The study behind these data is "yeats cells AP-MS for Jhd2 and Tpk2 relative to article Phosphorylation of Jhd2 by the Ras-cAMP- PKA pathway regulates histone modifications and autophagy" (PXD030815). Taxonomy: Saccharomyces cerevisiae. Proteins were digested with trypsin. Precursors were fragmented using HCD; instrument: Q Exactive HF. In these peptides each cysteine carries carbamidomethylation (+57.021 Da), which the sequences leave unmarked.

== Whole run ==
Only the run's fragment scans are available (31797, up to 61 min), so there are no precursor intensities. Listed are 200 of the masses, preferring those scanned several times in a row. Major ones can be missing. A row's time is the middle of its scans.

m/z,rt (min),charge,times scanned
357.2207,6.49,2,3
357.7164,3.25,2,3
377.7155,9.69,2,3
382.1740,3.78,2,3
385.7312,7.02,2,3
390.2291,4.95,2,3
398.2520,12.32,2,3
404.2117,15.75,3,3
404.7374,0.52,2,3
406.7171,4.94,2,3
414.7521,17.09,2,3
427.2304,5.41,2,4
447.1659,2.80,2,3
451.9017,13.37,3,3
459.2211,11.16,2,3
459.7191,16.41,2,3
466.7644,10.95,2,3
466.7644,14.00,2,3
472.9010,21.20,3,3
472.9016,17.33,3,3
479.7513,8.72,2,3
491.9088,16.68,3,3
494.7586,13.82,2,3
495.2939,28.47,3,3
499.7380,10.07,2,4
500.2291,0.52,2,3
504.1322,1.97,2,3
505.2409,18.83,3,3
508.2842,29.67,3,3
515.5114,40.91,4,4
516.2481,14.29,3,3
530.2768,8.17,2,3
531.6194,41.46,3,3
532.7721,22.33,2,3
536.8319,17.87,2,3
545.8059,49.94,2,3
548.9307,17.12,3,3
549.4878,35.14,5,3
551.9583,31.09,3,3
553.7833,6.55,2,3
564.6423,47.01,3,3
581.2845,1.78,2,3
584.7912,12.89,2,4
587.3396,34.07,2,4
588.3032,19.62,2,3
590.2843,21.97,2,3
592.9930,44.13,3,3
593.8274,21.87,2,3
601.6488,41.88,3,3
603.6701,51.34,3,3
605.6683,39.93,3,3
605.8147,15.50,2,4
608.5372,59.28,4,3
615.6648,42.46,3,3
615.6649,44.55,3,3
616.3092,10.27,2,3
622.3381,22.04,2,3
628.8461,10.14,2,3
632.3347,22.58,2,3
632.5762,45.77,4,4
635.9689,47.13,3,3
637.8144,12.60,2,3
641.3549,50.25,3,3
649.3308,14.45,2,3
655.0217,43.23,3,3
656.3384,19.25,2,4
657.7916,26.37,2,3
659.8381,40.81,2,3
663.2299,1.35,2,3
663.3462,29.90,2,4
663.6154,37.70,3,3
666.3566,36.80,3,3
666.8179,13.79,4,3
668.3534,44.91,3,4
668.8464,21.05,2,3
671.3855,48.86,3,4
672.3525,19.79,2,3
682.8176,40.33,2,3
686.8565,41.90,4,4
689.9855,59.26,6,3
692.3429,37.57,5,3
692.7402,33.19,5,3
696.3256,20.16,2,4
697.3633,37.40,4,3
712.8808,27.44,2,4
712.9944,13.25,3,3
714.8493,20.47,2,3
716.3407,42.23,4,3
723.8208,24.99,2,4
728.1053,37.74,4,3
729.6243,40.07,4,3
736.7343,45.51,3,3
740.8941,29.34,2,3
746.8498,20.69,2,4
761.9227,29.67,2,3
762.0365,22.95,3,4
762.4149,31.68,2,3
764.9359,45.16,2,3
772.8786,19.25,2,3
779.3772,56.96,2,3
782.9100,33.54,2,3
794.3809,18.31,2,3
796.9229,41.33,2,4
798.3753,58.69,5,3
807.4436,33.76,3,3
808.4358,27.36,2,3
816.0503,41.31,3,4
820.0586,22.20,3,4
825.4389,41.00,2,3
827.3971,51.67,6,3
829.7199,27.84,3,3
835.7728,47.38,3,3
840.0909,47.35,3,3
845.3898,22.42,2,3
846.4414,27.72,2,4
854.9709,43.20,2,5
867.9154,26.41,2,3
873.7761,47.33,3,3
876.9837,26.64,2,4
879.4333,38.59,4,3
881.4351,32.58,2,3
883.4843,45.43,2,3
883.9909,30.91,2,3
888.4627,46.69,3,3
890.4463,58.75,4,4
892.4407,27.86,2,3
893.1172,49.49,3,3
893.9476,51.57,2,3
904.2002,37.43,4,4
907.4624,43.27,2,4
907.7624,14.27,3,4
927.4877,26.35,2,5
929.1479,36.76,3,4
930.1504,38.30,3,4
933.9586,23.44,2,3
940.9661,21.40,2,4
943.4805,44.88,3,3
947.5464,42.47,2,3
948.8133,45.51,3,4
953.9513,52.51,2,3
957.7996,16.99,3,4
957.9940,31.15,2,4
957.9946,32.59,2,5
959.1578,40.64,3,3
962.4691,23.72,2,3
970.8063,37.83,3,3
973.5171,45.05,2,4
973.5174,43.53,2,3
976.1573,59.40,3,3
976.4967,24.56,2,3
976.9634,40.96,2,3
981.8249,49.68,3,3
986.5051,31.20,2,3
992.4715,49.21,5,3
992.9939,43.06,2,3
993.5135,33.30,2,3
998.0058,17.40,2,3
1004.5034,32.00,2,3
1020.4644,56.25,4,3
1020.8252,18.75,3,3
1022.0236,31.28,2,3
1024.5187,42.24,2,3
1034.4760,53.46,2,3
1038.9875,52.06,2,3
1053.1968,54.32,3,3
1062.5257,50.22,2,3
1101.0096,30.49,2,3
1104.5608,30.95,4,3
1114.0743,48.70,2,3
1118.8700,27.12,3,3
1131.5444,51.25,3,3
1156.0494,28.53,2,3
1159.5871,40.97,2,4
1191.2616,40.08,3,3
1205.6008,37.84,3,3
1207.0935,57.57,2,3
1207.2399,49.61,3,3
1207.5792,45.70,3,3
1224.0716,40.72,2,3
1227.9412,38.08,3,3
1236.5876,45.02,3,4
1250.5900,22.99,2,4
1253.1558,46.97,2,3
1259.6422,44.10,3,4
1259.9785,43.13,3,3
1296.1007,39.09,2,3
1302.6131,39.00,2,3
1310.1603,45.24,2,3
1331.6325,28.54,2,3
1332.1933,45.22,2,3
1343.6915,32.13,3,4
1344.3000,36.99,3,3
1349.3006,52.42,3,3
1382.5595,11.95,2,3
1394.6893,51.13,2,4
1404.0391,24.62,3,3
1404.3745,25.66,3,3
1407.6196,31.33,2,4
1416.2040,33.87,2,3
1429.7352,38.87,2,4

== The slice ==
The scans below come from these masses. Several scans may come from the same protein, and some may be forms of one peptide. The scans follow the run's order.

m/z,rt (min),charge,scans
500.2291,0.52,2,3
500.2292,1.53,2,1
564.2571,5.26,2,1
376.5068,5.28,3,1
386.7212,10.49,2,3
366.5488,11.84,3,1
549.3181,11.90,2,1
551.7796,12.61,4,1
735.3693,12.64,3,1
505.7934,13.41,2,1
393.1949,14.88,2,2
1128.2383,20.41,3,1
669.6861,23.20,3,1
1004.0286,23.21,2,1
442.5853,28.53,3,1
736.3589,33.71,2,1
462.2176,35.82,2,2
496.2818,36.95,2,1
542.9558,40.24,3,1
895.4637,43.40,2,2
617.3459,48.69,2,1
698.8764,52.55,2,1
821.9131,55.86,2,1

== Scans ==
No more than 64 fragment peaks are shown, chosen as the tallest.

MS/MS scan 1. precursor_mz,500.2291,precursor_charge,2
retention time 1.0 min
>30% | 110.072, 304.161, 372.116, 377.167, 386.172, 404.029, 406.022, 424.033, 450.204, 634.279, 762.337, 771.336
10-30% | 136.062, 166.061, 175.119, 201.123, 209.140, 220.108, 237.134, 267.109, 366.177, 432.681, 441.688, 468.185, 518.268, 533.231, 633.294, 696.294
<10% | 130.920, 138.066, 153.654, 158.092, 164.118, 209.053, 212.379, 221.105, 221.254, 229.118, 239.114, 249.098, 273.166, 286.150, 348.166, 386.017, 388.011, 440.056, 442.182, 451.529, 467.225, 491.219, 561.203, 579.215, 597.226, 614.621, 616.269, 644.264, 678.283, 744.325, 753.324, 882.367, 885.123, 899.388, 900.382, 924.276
Fragment annotation:
y2 304.161
y5 634.279
imm. H 110.072
y6++ 386.172
y6 771.336
y6-H2O++ 377.167
y1 175.119
y7-H2O++ 441.688
a2 201.123
b3 366.177
int. EH 267.109
int. HTND 468.185
y4 533.231
b6 696.294
y7 900.382
int. HT 239.114
int. EH-H2O 249.098
b2 229.118
precursor-H2O++ 491.219
int. HT-H2O 221.105
b3-H2O 348.166
y6-H2O 753.324
y5-H2O 616.269
b6-H2O 678.283
y1-NH3 158.092
y7-H2O 882.367
y7-NH3++ 442.182
b4 467.225
y2-H2O 286.150
Candidates, best first:
- VEHTNDER - secure

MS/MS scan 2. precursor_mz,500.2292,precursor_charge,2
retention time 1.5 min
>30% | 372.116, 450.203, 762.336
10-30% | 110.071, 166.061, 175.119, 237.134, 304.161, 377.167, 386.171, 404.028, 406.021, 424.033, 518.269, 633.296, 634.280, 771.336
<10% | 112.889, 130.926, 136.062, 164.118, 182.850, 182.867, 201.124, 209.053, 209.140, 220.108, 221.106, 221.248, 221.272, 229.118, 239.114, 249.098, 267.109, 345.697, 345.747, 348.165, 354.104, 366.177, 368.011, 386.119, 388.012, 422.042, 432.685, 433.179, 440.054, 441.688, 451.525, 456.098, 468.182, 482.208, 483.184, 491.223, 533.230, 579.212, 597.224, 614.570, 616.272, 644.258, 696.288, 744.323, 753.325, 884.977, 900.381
The same precursor as scan 1. Recurring here: that scan's b6, y1, y2, y4, y5, y6, y6++ and y7.
Fragment annotation:
imm. H 110.071
y2 304.161
y5 634.280
y6++ 386.171
y6 771.336
y1 175.119
y6-H2O++ 377.167
b3 366.177
a2 201.124
y4 533.230
int. HTND 468.182
y7-H2O++ 441.688
y7 900.381
b2 229.118
b6 696.288
precursor-H2O++ 491.223
y6-H2O 753.325
b3-H2O 348.165
y5-H2O 616.272
Candidates, best first:
- VEHTNDER - secure

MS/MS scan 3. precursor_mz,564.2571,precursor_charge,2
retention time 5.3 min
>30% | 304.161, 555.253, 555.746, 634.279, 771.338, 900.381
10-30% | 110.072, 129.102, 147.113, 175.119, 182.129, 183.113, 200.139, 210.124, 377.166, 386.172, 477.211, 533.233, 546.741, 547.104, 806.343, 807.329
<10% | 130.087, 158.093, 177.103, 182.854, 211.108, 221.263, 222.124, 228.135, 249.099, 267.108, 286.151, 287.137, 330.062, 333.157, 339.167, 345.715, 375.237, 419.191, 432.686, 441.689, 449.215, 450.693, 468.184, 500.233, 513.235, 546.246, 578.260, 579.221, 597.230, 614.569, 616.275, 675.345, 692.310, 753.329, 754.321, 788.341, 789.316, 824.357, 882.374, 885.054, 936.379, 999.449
Relative to scan 2, the neutral mass is about 128.06 Da heavier. Shared peaks include scan 2's y1, y2, y4, y5, y6, y6++ and y7. Moved by the same mass: scan 2's b6 to 824.357 (b7 here).
Fragment annotation:
y2 304.161
precursor-NH3++ 555.746
y7 900.381
precursor-H2O++ 555.253
y5 634.279
y6 771.338
y1 175.119
a2 200.139
b7-NH3 807.329
imm. H 110.072
b7-H2O 806.343
y6++ 386.172
y4 533.233
b2-H2O 210.124
y6-H2O++ 377.166
b3-H2O 339.167
y7-H2O 882.374
int. HTND 468.184
y7-H2O++ 441.689
y7++ 450.693
int. EH 267.108
b5-NH3 578.260
b7 824.357
b2 228.135
y5-H2O 616.275
b8-NH3 936.379
y8++ 500.233
b2-NH3 211.108
y8 999.449
b6-NH3 692.310
y2-NH3 287.137
y6-NH3 754.321
y3 419.191
y6-H2O 753.329
int. EH-H2O 249.099
y1-NH3 158.093
y2-H2O 286.151
Candidates, best first:
- QVEHTNDER - secure

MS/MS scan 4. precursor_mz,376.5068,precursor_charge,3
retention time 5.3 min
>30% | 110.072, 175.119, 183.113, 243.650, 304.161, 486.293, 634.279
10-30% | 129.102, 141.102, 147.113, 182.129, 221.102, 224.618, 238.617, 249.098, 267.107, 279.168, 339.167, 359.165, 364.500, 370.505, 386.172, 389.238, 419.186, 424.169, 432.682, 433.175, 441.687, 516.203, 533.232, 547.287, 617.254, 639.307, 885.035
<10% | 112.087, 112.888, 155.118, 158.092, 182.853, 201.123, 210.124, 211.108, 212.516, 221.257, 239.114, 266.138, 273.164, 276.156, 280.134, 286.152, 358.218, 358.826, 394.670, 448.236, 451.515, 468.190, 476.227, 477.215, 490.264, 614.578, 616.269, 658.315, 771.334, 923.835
Same neutral mass as scan 3, in a different charge state and at about the same time. Shared peaks include that scan's y1, y2, y3, y4, y5, y6 and y6++.
Fragment annotation:
y2 304.161
y1 175.119
y5 634.279
imm. H 110.072
y4 533.232
y3 419.186
y7-H2O++ 441.687
b3-H2O 339.167
y6++ 386.172
y5-NH3 617.254
precursor-H2O+++ 370.505
y4-NH3 516.203
b4-H2O++ 238.617
b4-H2O 476.227
y1-NH3 158.092
y2-H2O 286.152
b2-H2O 210.124
y6 771.334
b2-NH3 211.108
imm. R-NH3 112.087
y5-H2O 616.269
Candidates, best first:
- QVEHTNDER - secure

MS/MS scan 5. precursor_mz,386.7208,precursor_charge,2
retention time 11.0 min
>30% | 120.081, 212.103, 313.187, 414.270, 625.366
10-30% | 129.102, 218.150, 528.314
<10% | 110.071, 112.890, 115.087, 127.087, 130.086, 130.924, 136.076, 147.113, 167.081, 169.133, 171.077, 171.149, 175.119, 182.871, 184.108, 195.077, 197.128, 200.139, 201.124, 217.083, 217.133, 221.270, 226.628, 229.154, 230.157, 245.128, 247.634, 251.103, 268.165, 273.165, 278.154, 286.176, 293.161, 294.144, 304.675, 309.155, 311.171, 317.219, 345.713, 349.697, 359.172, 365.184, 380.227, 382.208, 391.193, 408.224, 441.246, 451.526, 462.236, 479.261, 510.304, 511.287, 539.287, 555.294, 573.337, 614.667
Fragment annotation:
imm. F 120.081
y4 414.270
y6++ 313.187
y6 625.366
int. PN 212.103
y5 528.314
y2 218.150
y1-H2O 129.102
y1 147.113
int. PVA 268.165
int. PNPV 408.224
y1-NH3 130.086
int. PN-CO 184.108
int. NPV 311.171
a2 217.133
int. PNPVA 479.261
int. PV 197.128
b2 245.128
int. PNP 309.155
y5-NH3 511.287
int. PV-CO 169.133
y2-H2O 200.139
int. NPVA 382.208
y3 317.219
b5 555.294
b3 359.172
y6-NH3++ 304.675
y2-NH3 201.124
Candidates, best first:
- FPNPVAK - secure

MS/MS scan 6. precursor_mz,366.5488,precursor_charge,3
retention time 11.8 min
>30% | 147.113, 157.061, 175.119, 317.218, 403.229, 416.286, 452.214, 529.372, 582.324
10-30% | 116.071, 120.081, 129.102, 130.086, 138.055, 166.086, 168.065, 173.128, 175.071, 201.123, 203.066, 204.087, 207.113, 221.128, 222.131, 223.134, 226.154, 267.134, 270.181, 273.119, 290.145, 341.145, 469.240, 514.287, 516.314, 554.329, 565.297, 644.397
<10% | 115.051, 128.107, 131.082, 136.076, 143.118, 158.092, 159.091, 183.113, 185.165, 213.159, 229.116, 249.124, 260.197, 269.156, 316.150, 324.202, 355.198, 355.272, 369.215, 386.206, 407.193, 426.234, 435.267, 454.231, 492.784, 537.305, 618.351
Fragment annotation:
y3 403.229
y1 175.119
b5 582.324
b4-NH3 452.214
y4 516.314
b4 469.240
y2 290.145
a5 554.329
b5-NH3 565.297
int. PEN 341.145
b2 226.154
y2-NH3 273.119
int. PENI 454.231
y1-NH3 158.092
b3 355.198
y3-NH3 386.206
Candidates, best first:
- KPENILLDR - secure

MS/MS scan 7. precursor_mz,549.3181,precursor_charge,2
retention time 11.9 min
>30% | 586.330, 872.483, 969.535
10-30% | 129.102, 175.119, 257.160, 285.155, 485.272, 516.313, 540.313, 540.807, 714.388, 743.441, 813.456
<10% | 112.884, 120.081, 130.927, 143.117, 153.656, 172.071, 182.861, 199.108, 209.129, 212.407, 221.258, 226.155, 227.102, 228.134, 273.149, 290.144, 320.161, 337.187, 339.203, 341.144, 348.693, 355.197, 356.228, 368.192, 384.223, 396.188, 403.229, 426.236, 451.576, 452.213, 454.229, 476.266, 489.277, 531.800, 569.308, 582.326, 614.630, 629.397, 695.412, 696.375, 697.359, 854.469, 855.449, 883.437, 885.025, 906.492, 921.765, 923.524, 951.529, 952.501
The same neutral mass as scan 6, in a different charge state and at about the same time. Shared peaks include that scan's b2, b3, b5, y1, y2, y3 and y4.
Fragment annotation:
y8 969.535
y7 872.483
y6 743.441
y8++ 485.272
y1 175.119
precursor-NH3++ 540.807
precursor-H2O++ 540.313
y4 516.313
y5 629.397
b2 226.155
int. PE 227.102
b3-H2O 337.187
y3 403.229
b8 923.524
int. PE-CO 199.108
int. PEN 341.144
y7-H2O 854.469
b2-NH3 209.129
int. NI 228.134
b6-H2O++ 339.203
int. PENI 454.229
y8-NH3 952.501
y8-H2O 951.529
b5 582.326
y7-NH3 855.449
b3 355.197
b4-NH3 452.213
y2 290.144
b6 695.412
y8-H2O++ 476.266
b8-NH3 906.492
Candidates, best first:
- KPENILLDR - secure

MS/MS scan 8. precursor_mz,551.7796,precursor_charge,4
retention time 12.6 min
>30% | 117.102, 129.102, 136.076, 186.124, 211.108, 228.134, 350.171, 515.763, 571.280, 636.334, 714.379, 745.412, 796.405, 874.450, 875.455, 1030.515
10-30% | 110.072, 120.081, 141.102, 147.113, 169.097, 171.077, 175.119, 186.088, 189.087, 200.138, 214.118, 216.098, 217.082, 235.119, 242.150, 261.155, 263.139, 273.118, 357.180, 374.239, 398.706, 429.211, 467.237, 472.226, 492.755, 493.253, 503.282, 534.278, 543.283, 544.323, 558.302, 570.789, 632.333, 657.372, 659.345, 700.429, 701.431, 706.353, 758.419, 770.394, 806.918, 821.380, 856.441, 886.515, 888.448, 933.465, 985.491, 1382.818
Fragment annotation:
y8 1030.515
y8++ 515.763
a2 186.124
imm. Y 136.076
y12++ 714.379
y6 796.405
y10++ 636.334
y9-NH3++ 571.280
y7++ 467.237
y5 659.345
int. PH 235.119
y1 175.119
imm. H 110.072
y7 933.465
y14++ 806.918
int. NT 216.098
y4 544.323
b2 214.118
int. LQ 242.150
int. GQ 186.088
y6++ 398.706
y15++ 888.448
y9-H2O++ 570.789
b4 429.211
Candidates, best first:
- NVNTYGQGVLQPHHDLQQR - secure

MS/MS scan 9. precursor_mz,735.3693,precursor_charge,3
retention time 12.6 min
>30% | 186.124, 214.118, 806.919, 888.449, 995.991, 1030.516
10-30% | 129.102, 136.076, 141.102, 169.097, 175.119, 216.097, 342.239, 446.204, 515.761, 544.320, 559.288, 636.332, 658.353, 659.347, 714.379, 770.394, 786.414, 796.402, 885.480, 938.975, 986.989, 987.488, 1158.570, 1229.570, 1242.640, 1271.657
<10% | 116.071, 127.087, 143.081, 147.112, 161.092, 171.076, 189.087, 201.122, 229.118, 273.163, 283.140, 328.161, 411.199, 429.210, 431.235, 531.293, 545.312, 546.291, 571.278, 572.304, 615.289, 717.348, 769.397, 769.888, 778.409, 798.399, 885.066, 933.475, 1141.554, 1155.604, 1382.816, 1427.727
Same neutral mass as scan 8, at another charge and at about the same time. The peaks in common include that scan's y6, y7, y8, y8++, y10++, y12++, y14++ and y15++.
Fragment annotation:
a2 186.124
y8 1030.516
y14++ 806.919
y15++ 888.449
b2 214.118
y17++ 995.991
y6 796.402
y12++ 714.379
y17-NH3++ 987.488
y16++ 938.975
y8++ 515.761
y4 544.320
imm. Y 136.076
y5 659.347
int. NT 216.097
y9 1158.570
y10++ 636.332
y1 175.119
y17-H2O++ 986.989
y13-NH3++ iso1 770.394
y9-NH3++ 571.278
b4 429.210
y13-NH3++ 769.888
y7 933.475
b3 328.161
y14-NH3++ 798.399
y13++ 778.409
int. DL-CO 201.122
y9-NH3 1141.554
int. DL 229.118
b4-H2O 411.199
y13-H2O++ 769.397
y3 431.235
Candidates, best first:
- NVNTYGQGVLQPHHDLQQR - secure

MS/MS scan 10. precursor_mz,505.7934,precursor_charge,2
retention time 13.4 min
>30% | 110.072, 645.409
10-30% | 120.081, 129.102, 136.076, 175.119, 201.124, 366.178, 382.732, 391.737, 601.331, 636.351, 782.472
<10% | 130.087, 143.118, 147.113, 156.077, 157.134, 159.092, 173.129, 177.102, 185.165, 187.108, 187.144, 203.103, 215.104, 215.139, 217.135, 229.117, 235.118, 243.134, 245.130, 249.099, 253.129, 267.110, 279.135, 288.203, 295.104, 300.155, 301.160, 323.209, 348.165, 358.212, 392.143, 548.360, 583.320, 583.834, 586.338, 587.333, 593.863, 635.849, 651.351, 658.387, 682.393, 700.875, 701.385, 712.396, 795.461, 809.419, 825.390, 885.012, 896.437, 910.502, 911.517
Fragment annotation:
y5 645.409
imm. H 110.072
y1 175.119
b3 366.178
y6++ 391.737
imm. F 120.081
a2 201.124
y6 782.472
int. EH 267.110
y4 548.360
int. EH-H2O 249.099
b3-H2O 348.165
b2 229.117
int. PF 245.130
y2 288.203
y7 911.517
y5++ 323.209
int. PF-CO 217.135
int. HP 235.118
int. PFL 358.212
Candidates, best first:
- VEHPFLIR - secure

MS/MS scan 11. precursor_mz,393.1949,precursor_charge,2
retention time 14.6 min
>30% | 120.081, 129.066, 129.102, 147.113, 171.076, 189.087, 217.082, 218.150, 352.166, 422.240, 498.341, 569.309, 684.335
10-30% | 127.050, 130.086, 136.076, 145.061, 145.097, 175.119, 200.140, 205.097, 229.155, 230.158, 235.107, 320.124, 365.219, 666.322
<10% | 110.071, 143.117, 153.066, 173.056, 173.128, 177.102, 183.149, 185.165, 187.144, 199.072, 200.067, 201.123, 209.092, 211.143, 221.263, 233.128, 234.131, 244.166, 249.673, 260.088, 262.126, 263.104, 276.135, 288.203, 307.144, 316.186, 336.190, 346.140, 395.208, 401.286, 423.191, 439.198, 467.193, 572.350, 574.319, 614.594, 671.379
Fragment annotation:
imm. F 120.081
y5 569.309
y4 422.240
a2 189.087
y2 218.150
y6 684.335
b2 217.082
y1 147.113
y1-H2O 129.102
int. FGF 352.166
int. FG 205.097
y3 365.219
int. DFG 320.124
y1-NH3 130.086
int. DF-CO 235.107
y2-H2O 200.140
y6-H2O 666.322
int. FG-CO 177.102
int. DF 263.104
b2-H2O 199.072
int. GFA 276.135
int. DFGF 467.193
y2-NH3 201.123
b3-H2O 346.140
Candidates, best first:
- TDFGFAK - secure

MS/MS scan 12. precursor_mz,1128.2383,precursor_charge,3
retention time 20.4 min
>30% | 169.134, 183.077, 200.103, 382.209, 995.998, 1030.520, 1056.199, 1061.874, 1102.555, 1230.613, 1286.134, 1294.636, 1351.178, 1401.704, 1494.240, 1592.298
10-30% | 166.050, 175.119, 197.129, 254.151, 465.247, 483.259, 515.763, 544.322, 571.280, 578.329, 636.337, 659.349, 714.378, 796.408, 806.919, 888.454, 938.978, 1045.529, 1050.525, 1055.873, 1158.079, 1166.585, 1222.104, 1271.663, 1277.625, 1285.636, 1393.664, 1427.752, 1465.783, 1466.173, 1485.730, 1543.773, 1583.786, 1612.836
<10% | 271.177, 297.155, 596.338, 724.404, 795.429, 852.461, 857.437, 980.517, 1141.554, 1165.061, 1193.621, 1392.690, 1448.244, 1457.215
Against scan 8, this peptide measures about 1178.60 Da heavier. Recurring here: that scan's y5, y6, y8, y8++, y10++, y12++, y14++ and y15++.
Fragment annotation:
y28+++ 1061.874
y8 1030.520
y28++ 1592.298
y26++ 1494.240
b2 200.103
y22++ 1294.636
y24++ 1401.704
y22-NH3++ 1286.134
int. PV-CO 169.134
y23++ 1351.178
y17++ 995.998
int. QPVG 382.209
b2-NH3 183.077
y21++ 1230.613
y19++ 1102.555
y4 544.322
y6 796.408
y8++ 515.763
y21-NH3++ 1222.104
y20++ 1166.585
y28-NH3++ 1583.786
int. PV 197.129
y20-NH3++ 1158.079
y14++ 806.919
y10 1271.663
y26-NH3++ 1485.730
y5 659.349
y18++ 1045.529
y14 1612.836
y16++ 938.978
y15++ 888.454
int. PVG 254.151
y27++ 1543.773
y1 175.119
y12 1427.752
y10++ 636.337
y12++ 714.378
int. PVGQT 483.259
y9-NH3++ 571.280
b24-NH3++ 1285.636
y24-H2O++ 1392.690
b3 297.155
int. PVGQTI 596.338
y25-NH3++ 1457.215
b8 795.429
y9-NH3 1141.554
Candidates, best first:
- AQPVGQTIQQQNVNTYGQGVLQPHHDLQQR - secure

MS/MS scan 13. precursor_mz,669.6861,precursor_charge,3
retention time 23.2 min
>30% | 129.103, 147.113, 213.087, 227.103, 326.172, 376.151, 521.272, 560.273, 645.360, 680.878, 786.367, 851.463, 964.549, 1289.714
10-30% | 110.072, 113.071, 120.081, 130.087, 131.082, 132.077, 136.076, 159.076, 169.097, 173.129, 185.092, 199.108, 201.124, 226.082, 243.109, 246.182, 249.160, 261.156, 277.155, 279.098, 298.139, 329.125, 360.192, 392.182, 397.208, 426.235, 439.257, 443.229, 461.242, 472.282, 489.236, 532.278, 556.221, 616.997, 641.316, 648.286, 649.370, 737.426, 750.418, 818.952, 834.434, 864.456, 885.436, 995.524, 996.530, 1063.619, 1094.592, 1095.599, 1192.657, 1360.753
Fragment annotation:
y11++ 645.360
y7 851.463
int. PD 213.087
y4 521.272
int. PDY 376.151
y12++ 680.878
y1-H2O 129.103
y8 964.549
y11 1289.714
int. PDYIA 560.273
int. PE 227.103
int. PEV 326.172
y1 147.113
y6 750.418
imm. Y 136.076
int. PD-CO 185.092
y2++ 131.082
y16+++ 616.997
y1-NH3 130.087
y9 1063.619
int. PDYI 489.236
b2 159.076
y5 649.370
int. TP 199.108
y12 1360.753
int. YI-CO 249.160
int. DY 279.098
int. YI 277.155
int. DYI 392.182
int. APEV 397.208
y10 1192.657
y7-NH3 834.434
y13++ 737.426
y7++ 426.235
int. APE 298.139
y14++ 818.952
int. PEVI 439.257
int. AP 169.097
y2 261.156
Candidates, best first:
- GTPDYIAPEVITTKPYNK - secure

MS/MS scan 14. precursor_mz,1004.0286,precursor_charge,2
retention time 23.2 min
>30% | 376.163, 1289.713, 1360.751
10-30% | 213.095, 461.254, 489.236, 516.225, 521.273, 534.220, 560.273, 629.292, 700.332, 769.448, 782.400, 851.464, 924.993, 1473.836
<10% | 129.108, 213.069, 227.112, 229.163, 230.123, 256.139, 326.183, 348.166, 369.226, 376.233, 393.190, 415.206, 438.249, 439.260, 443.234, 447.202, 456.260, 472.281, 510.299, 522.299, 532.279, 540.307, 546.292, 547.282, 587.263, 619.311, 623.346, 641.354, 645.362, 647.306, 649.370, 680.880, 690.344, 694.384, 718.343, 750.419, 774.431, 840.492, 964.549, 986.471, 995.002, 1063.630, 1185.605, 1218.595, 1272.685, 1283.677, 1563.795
Same neutral mass as scan 13, in a different charge state and at about the same time. Shared peaks include that scan's y5, y6, y7, y8, y11, y11++, y12 and y12++.
Fragment annotation:
y11 1289.713
y12 1360.751
y4 521.273
b7-H2O 700.332
b6-H2O 629.292
y13 1473.836
y7 851.464
int. PDYIA 560.273
int. PDYI 489.236
y16++ 924.993
b5 534.220
y8 964.549
y5 649.370
y11++ 645.362
y6 750.419
b7 718.343
b6 647.306
y12++ 680.880
y11-NH3 1272.685
a7 690.344
a6 619.311
int. PEVITT 641.354
int. PEVIT 540.307
Candidates, best first:
- GTPDYIAPEVITTKPYNK - secure

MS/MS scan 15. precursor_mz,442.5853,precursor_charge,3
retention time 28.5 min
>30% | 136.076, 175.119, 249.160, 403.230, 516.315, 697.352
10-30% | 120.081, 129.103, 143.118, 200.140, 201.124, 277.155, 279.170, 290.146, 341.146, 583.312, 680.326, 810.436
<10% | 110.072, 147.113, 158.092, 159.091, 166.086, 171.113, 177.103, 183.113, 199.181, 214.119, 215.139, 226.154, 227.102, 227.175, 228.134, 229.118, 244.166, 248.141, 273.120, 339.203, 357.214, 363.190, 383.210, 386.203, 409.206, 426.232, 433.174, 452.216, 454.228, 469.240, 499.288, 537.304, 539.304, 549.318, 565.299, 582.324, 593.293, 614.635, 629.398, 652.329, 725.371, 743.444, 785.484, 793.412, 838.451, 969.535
Compared with scan 6, this peptide measures about 228.11 Da heavier. The peaks in common include scan 6's y1, y2, y3 and y4. Shifted by that mass: scan 6's b3 to 583.312 (b5 here), b4 to 697.352 (b6 here), b5 to 810.436 (b7 here).
Fragment annotation:
y3 403.230
y4 516.315
y1 175.119
b6 697.352
a2 201.124
int. NI-CO 200.140
y2 290.146
int. PEN 341.146
b7 810.436
b6-NH3 680.326
b5 583.312
y2-NH3 273.120
b2 229.118
int. NI 228.134
int. PENI 454.228
int. IL-CO 199.181
y5 629.398
int. KPEN 469.240
int. PE 227.102
y8 969.535
y9++ 549.318
b5-H2O 565.299
y3-NH3 386.203
b7-NH3 793.412
y6 743.444
y1-NH3 158.092
int. KP 226.154
b3 357.214
b3-H2O 339.203
int. IL 227.175
y4-NH3 499.288
Candidates, best first:
- DLKPENILLDR - secure

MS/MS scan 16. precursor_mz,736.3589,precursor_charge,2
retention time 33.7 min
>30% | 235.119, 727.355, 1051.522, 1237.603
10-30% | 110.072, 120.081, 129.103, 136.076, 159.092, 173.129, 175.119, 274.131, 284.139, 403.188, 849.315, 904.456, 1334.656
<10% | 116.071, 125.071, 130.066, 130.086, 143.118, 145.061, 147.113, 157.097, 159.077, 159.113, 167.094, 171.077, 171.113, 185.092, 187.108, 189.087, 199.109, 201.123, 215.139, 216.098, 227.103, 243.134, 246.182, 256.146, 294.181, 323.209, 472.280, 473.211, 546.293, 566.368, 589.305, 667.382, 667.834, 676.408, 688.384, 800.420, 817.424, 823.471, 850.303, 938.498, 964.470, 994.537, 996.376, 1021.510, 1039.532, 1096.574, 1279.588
Fragment annotation:
precursor-H2O++ 727.355
y8 1051.522
y9 1237.603
b2 235.119
imm. F 120.081
imm. H 110.072
b3-H2O 403.188
y10 1334.656
imm. W 159.092
y1 175.119
y7 904.456
int. PW 284.139
int. PW-CO 256.146
y5 688.384
b8-H2O 964.470
b10-H2O 1279.588
y6 817.424
y10++ 667.834
y3-NH3 473.211
Candidates, best first:
- HPWFSEVVWER - secure

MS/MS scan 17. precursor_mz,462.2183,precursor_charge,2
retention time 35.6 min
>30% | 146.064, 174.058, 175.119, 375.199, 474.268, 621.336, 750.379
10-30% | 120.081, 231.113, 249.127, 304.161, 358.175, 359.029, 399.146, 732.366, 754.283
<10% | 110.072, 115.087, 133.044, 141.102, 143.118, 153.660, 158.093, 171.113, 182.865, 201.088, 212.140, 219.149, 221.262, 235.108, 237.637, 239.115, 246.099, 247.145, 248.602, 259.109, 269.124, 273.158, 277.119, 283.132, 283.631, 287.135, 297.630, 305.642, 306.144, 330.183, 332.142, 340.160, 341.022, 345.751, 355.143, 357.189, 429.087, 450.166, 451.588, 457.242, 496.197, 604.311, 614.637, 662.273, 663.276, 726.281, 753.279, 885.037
Fragment annotation:
y5 621.336
y3 375.199
y4 474.268
y6 750.379
a1 146.064
b1 174.058
y1 175.119
imm. F 120.081
y3-NH3 358.175
y2 304.161
y6-H2O 732.366
int. FV-CO 219.149
int. EF 277.119
y4++ 237.637
y2-NH3 287.135
b3 450.166
int. AE 201.088
int. EF-H2O 259.109
y1-NH3 158.093
int. FV 247.145
y4-NH3 457.242
int. VA 171.113
y5-NH3 604.311
int. VA-CO 143.118
y3-H2O 357.189
Candidates, best first:
- [Acetyl]-MEFVAER - secure

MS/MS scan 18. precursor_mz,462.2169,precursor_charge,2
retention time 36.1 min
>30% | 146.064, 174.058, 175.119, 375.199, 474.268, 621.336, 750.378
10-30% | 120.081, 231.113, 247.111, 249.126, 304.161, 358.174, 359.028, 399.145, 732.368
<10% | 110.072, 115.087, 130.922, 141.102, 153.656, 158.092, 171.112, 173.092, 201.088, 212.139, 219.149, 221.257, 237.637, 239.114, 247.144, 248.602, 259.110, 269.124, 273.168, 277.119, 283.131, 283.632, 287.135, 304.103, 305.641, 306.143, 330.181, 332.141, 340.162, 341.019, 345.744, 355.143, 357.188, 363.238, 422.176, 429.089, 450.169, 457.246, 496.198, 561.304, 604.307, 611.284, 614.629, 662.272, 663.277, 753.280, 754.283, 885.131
Same precursor as scan 17. The peaks in common include scan 17's b3, y1, y2, y3, y4, y4++, y5 and y6.
Fragment annotation:
y5 621.336
y3 375.199
y6 750.378
y4 474.268
a1 146.064
b1 174.058
y1 175.119
imm. F 120.081
y3-NH3 358.174
y6-H2O 732.368
y2 304.161
int. FV-CO 219.149
int. EF 277.119
y2-NH3 287.135
int. AE 201.088
y4++ 237.637
b3 450.169
y1-NH3 158.092
int. EF-H2O 259.110
int. FV 247.144
y5-NH3 604.307
int. VA 171.112
int. AE-CO 173.092
a3 422.176
y3-H2O 357.188
Candidates, best first:
- [Acetyl]-MEFVAER - secure

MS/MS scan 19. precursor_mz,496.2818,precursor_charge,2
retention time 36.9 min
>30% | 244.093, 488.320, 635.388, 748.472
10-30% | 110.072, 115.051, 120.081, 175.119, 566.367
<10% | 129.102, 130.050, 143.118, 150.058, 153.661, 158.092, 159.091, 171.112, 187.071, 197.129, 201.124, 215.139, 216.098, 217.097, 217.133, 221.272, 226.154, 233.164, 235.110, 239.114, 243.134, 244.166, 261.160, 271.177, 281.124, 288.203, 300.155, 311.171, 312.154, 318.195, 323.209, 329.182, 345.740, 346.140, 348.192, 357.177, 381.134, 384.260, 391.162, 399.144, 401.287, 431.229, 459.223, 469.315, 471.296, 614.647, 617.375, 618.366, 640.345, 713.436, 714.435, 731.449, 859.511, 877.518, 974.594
Fragment annotation:
y5 635.388
y4 488.320
b3 244.093
y6 748.472
b2 115.051
imm. F 120.081
y1 175.119
y3 401.287
y2 288.203
int. EL 243.134
b4 357.177
int. EL-CO 215.139
int. LF-CO 233.164
int. GE 187.071
y2-NH3 271.177
a3 216.098
y5-H2O 617.375
a4 329.182
y5-NH3 618.366
y7 877.518
int. LFS 348.192
int. GEL 300.155
int. LF 261.160
int. SL 201.124
y7-H2O 859.511
y1-NH3 158.092
y4-NH3 471.296
int. FS 235.110
y6-NH3 731.449
int. FS-H2O 217.097
y5++ 318.195
y3-NH3 384.260
Candidates, best first:
- GGELFSLLR - secure

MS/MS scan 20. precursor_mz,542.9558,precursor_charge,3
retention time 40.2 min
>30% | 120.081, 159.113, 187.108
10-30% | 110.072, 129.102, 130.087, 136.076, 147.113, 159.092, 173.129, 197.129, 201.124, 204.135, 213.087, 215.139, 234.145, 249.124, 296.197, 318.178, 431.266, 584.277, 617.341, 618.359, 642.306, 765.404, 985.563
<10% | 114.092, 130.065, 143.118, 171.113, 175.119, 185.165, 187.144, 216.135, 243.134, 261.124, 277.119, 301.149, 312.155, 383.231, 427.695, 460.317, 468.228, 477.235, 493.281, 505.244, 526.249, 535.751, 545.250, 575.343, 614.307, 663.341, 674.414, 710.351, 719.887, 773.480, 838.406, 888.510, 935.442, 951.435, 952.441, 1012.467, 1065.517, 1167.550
Fragment annotation:
imm. F 120.081
b10++ 584.277
y1-H2O 129.102
y1 147.113
y9 985.563
imm. H 110.072
y2 234.145
b5 642.306
y1-NH3 130.087
imm. Y 136.076
y13++ 765.404
b7++ 427.695
a5 614.307
int. PYFH 545.250
y9++ 493.281
b4 505.244
b8++ 477.235
y8 888.510
y7 773.480
y4 460.317
b8-H2O 935.442
y6 674.414
int. PDVVD 526.249
y5 575.343
int. PDV 312.155
b10 1167.550
y2-H2O 216.135
b8-H2O++ 468.228
Candidates, best first:
- PPYFHPDVVDLLSK - secure

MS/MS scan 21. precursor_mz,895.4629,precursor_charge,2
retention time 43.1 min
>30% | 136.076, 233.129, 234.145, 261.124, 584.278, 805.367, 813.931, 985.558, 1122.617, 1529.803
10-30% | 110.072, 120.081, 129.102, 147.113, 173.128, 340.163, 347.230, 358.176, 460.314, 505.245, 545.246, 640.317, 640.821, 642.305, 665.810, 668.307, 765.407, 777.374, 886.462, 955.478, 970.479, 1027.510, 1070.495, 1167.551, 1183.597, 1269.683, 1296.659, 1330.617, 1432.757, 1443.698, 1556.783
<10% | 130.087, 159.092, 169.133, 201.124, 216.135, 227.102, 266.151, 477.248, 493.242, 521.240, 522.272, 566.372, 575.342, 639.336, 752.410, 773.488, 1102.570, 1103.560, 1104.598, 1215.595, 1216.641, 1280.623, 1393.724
Relative to scan 20, this peptide measures about 163.07 Da heavier. Shared peaks include that scan's y1, y2, y4, y5, y9 and y13++. Shifted by that mass, divided by the ion's charge: scan 20's b4 to 668.307 (b5 here), b5 to 805.367 (b6 here), b10 to 1330.617 (b11 here), b10++ to 665.810 (b11++ here).
Fragment annotation:
y14++ 813.931
y13 1529.803
y9 985.558
a2 233.129
imm. Y 136.076
y2 234.145
b2 261.124
b6 805.367
y10 1122.617
y13++ 765.407
y1-H2O 129.102
y1 147.113
y4 460.314
b11 1330.617
int. PPYFH 642.305
y11 1269.683
precursor-H2O++ 886.462
int. PPYF 505.245
b3 358.176
imm. F 120.081
b11++ 665.810
b12 1443.698
b13 1556.783
b3-H2O 340.163
b5 668.307
a5 640.317
y3 347.230
y12 1432.757
a6 777.374
imm. H 110.072
int. LS-CO 173.128
y2-H2O 216.135
y1-NH3 130.087
b4 521.240
int. PDVVDL 639.336
y5 575.342
int. LS 201.124
y10-H2O 1104.598
a4 493.242
b10 1215.595
Candidates, best first:
- YPPYFHPDVVDLLSK - secure

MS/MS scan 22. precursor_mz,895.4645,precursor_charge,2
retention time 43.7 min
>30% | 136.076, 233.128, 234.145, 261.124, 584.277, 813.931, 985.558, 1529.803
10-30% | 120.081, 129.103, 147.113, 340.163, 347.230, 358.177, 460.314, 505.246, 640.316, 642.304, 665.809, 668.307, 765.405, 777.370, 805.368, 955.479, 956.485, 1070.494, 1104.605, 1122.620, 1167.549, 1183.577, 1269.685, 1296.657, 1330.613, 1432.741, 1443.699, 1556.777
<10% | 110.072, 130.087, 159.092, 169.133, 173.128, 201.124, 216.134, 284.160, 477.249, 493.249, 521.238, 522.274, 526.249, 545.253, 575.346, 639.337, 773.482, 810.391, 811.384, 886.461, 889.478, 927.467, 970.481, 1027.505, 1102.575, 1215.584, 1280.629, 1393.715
Same precursor as scan 21. Shared peaks include scan 21's y5, y9, y10, y11, y12, y13, y13++ and y14++.
Fragment annotation:
y14++ 813.931
y13 1529.803
y9 985.558
a2 233.128
imm. Y 136.076
y2 234.145
b2 261.124
y10 1122.620
b6 805.368
y13++ 765.405
y1-H2O 129.103
y4 460.314
b11 1330.613
int. PPYFH 642.304
y11 1269.685
b3 358.177
b12 1443.699
y12 1432.741
y1 147.113
imm. F 120.081
b13 1556.777
int. PPYF 505.246
b5 668.307
y3 347.230
a6 777.370
b11++ 665.809
a5 640.316
b3-H2O 340.163
y10-H2O 1104.605
precursor-H2O++ 886.461
y1-NH3 130.087
imm. H 110.072
int. LS-CO 173.128
y5 575.346
int. PYFH 545.253
int. LS 201.124
int. PDVVDL 639.337
y7 773.482
b10 1215.584
y2-H2O 216.134
b4 521.238
int. PDVVD 526.249
a4 493.249
Candidates, best first:
- YPPYFHPDVVDLLSK - secure

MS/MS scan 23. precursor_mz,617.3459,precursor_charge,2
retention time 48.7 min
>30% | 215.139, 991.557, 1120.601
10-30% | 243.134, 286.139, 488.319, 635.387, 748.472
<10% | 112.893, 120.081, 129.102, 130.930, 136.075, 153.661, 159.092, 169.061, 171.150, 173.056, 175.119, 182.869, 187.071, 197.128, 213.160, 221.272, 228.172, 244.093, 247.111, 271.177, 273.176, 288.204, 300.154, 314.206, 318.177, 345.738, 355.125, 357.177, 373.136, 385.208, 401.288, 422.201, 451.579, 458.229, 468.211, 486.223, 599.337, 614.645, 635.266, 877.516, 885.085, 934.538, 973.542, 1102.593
Relative to scan 19, the neutral mass is about 242.13 Da heavier. The peaks in common include scan 19's y1, y2, y3, y4, y5, y6 and y7. Moved by the same mass: scan 19's b2 to 357.177 (b4 here), b3 to 486.223 (b5 here).
Fragment annotation:
y9 991.557
a2 215.139
y10 1120.601
y5 635.387
b2 243.134
y6 748.472
y4 488.319
y8 934.538
y1 175.119
y10-H2O 1102.593
y7 877.516
int. EG 187.071
int. EGG 244.093
b3 300.154
y3 401.288
b5-H2O 468.211
imm. F 120.081
y2 288.204
y9-H2O 973.542
int. EGGE 373.136
b4 357.177
b5 486.223
a5 458.229
y2-NH3 271.177
int. SLL 314.206
int. EG-H2O 169.061
Candidates, best first:
- IEGGELFSLLR - secure

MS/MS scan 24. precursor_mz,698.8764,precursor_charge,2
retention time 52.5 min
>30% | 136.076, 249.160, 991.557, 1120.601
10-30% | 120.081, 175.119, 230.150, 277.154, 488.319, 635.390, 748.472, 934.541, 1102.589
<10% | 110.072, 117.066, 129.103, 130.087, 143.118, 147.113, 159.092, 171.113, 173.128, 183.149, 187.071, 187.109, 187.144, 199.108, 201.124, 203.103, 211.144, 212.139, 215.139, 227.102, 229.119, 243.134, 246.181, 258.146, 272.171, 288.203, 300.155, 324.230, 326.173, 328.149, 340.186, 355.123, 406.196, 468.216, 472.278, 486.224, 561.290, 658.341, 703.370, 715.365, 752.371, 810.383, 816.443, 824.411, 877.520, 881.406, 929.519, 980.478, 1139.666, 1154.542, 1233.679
Compared with scan 23, the neutral mass is about 163.06 Da heavier. Shared peaks include scan 23's y2, y4, y5, y6, y7, y8, y9 and y10. Shifted by that mass: that scan's b2 to 406.196 (b3 here).
Fragment annotation:
y10 1120.601
a2 249.160
imm. Y 136.076
y9 991.557
imm. F 120.081
b2 277.154
y6 748.472
y5 635.390
y10-H2O 1102.589
y8 934.541
y1 175.119
y4 488.319
int. IE-CO 215.139
int. IE 243.134
y7 877.520
int. EG 187.071
y11 1233.679
int. SL 201.124
int. IEG 300.155
y2 288.203
int. SL-CO 173.128
b3 406.196
Candidates, best first:
- YIEGGELFSLLR - secure

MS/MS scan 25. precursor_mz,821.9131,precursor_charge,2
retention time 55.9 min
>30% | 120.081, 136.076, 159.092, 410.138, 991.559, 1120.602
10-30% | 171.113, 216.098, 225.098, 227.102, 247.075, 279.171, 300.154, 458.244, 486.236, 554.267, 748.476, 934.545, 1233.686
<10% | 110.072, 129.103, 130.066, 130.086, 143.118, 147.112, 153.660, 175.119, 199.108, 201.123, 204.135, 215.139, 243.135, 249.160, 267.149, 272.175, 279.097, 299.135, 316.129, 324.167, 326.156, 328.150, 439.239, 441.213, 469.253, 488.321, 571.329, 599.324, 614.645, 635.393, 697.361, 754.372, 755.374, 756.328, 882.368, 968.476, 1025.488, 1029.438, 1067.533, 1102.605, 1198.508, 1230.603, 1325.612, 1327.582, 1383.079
Relative to scan 24, the neutral mass is about 246.07 Da heavier. Recurring here: that scan's y1, y4, y5, y6, y8, y9, y10 and y11.
Fragment annotation:
imm. F 120.081
y10 1120.602
y9 991.559
imm. Y 136.076
b3 410.138
b2 247.075
y11 1233.686
int. IEG 300.154
y8 934.545
y6 748.476
y10-H2O 1102.605
y1 175.119
y5 635.393
int. IE-CO 215.139
int. IE 243.135
int. SL 201.123
y4 488.321
int. DY 279.097
Candidates, best first:
- MDYIEGGELFSLLR - secure

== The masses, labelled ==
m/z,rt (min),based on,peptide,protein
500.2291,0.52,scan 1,VEHTNDER,TPK2 (or a close relative)
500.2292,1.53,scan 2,VEHTNDER,TPK2 (or a close relative)
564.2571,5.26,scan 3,QVEHTNDER,TPK2 (or a close relative)
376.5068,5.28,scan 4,QVEHTNDER,TPK2 (or a close relative)
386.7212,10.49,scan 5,FPNPVAK,TPK2 (or a close relative)
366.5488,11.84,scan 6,KPENILLDR,TPK2
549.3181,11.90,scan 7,KPENILLDR,TPK2
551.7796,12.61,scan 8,NVNTYGQGVLQPHHDLQQR,TPK2
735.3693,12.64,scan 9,NVNTYGQGVLQPHHDLQQR,TPK2
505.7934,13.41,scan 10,VEHPFLIR,TPK2
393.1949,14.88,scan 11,TDFGFAK,TPK2 (or a close relative)
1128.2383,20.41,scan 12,AQPVGQTIQQQNVNTYGQGVLQPHHDLQQR,TPK2
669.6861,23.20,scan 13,GTPDYIAPEVITTKPYNK,TPK2
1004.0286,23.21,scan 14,GTPDYIAPEVITTKPYNK,TPK2
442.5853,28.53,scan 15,DLKPENILLDR,TPK2
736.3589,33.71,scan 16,HPWFSEVVWER,TPK2
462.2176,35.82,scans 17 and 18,[Acetyl]-MEFVAER,TPK2
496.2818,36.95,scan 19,GGELFSLLR,TPK2 (or a close relative)
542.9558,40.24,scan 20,PPYFHPDVVDLLSK,TPK2
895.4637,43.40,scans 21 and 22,YPPYFHPDVVDLLSK,TPK2
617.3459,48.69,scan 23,IEGGELFSLLR,TPK2 (or a close relative)
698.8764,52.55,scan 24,YIEGGELFSLLR,TPK2 (or a close relative)
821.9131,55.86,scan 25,MDYIEGGELFSLLR,TPK2 (or a close relative)

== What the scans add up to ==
- Scans 1, 2, 3, 4, 5, 6, 7, 8, 9, 10, 11, 12, 13, 14, 15, 16, 17, 18, 19, 20, 21, 22, 23, 24 and 25: 18 peptides of cAMP-dependent protein kinase type 2 (TPK2, P06245). These scans cover residues 1-37, 111-119, 125-132, 147-160, 165-171, 193-203, 210-216, 227-244, 284-298 and 321-331 of its 380 residues. 8 of the peptides could also come from a close relative.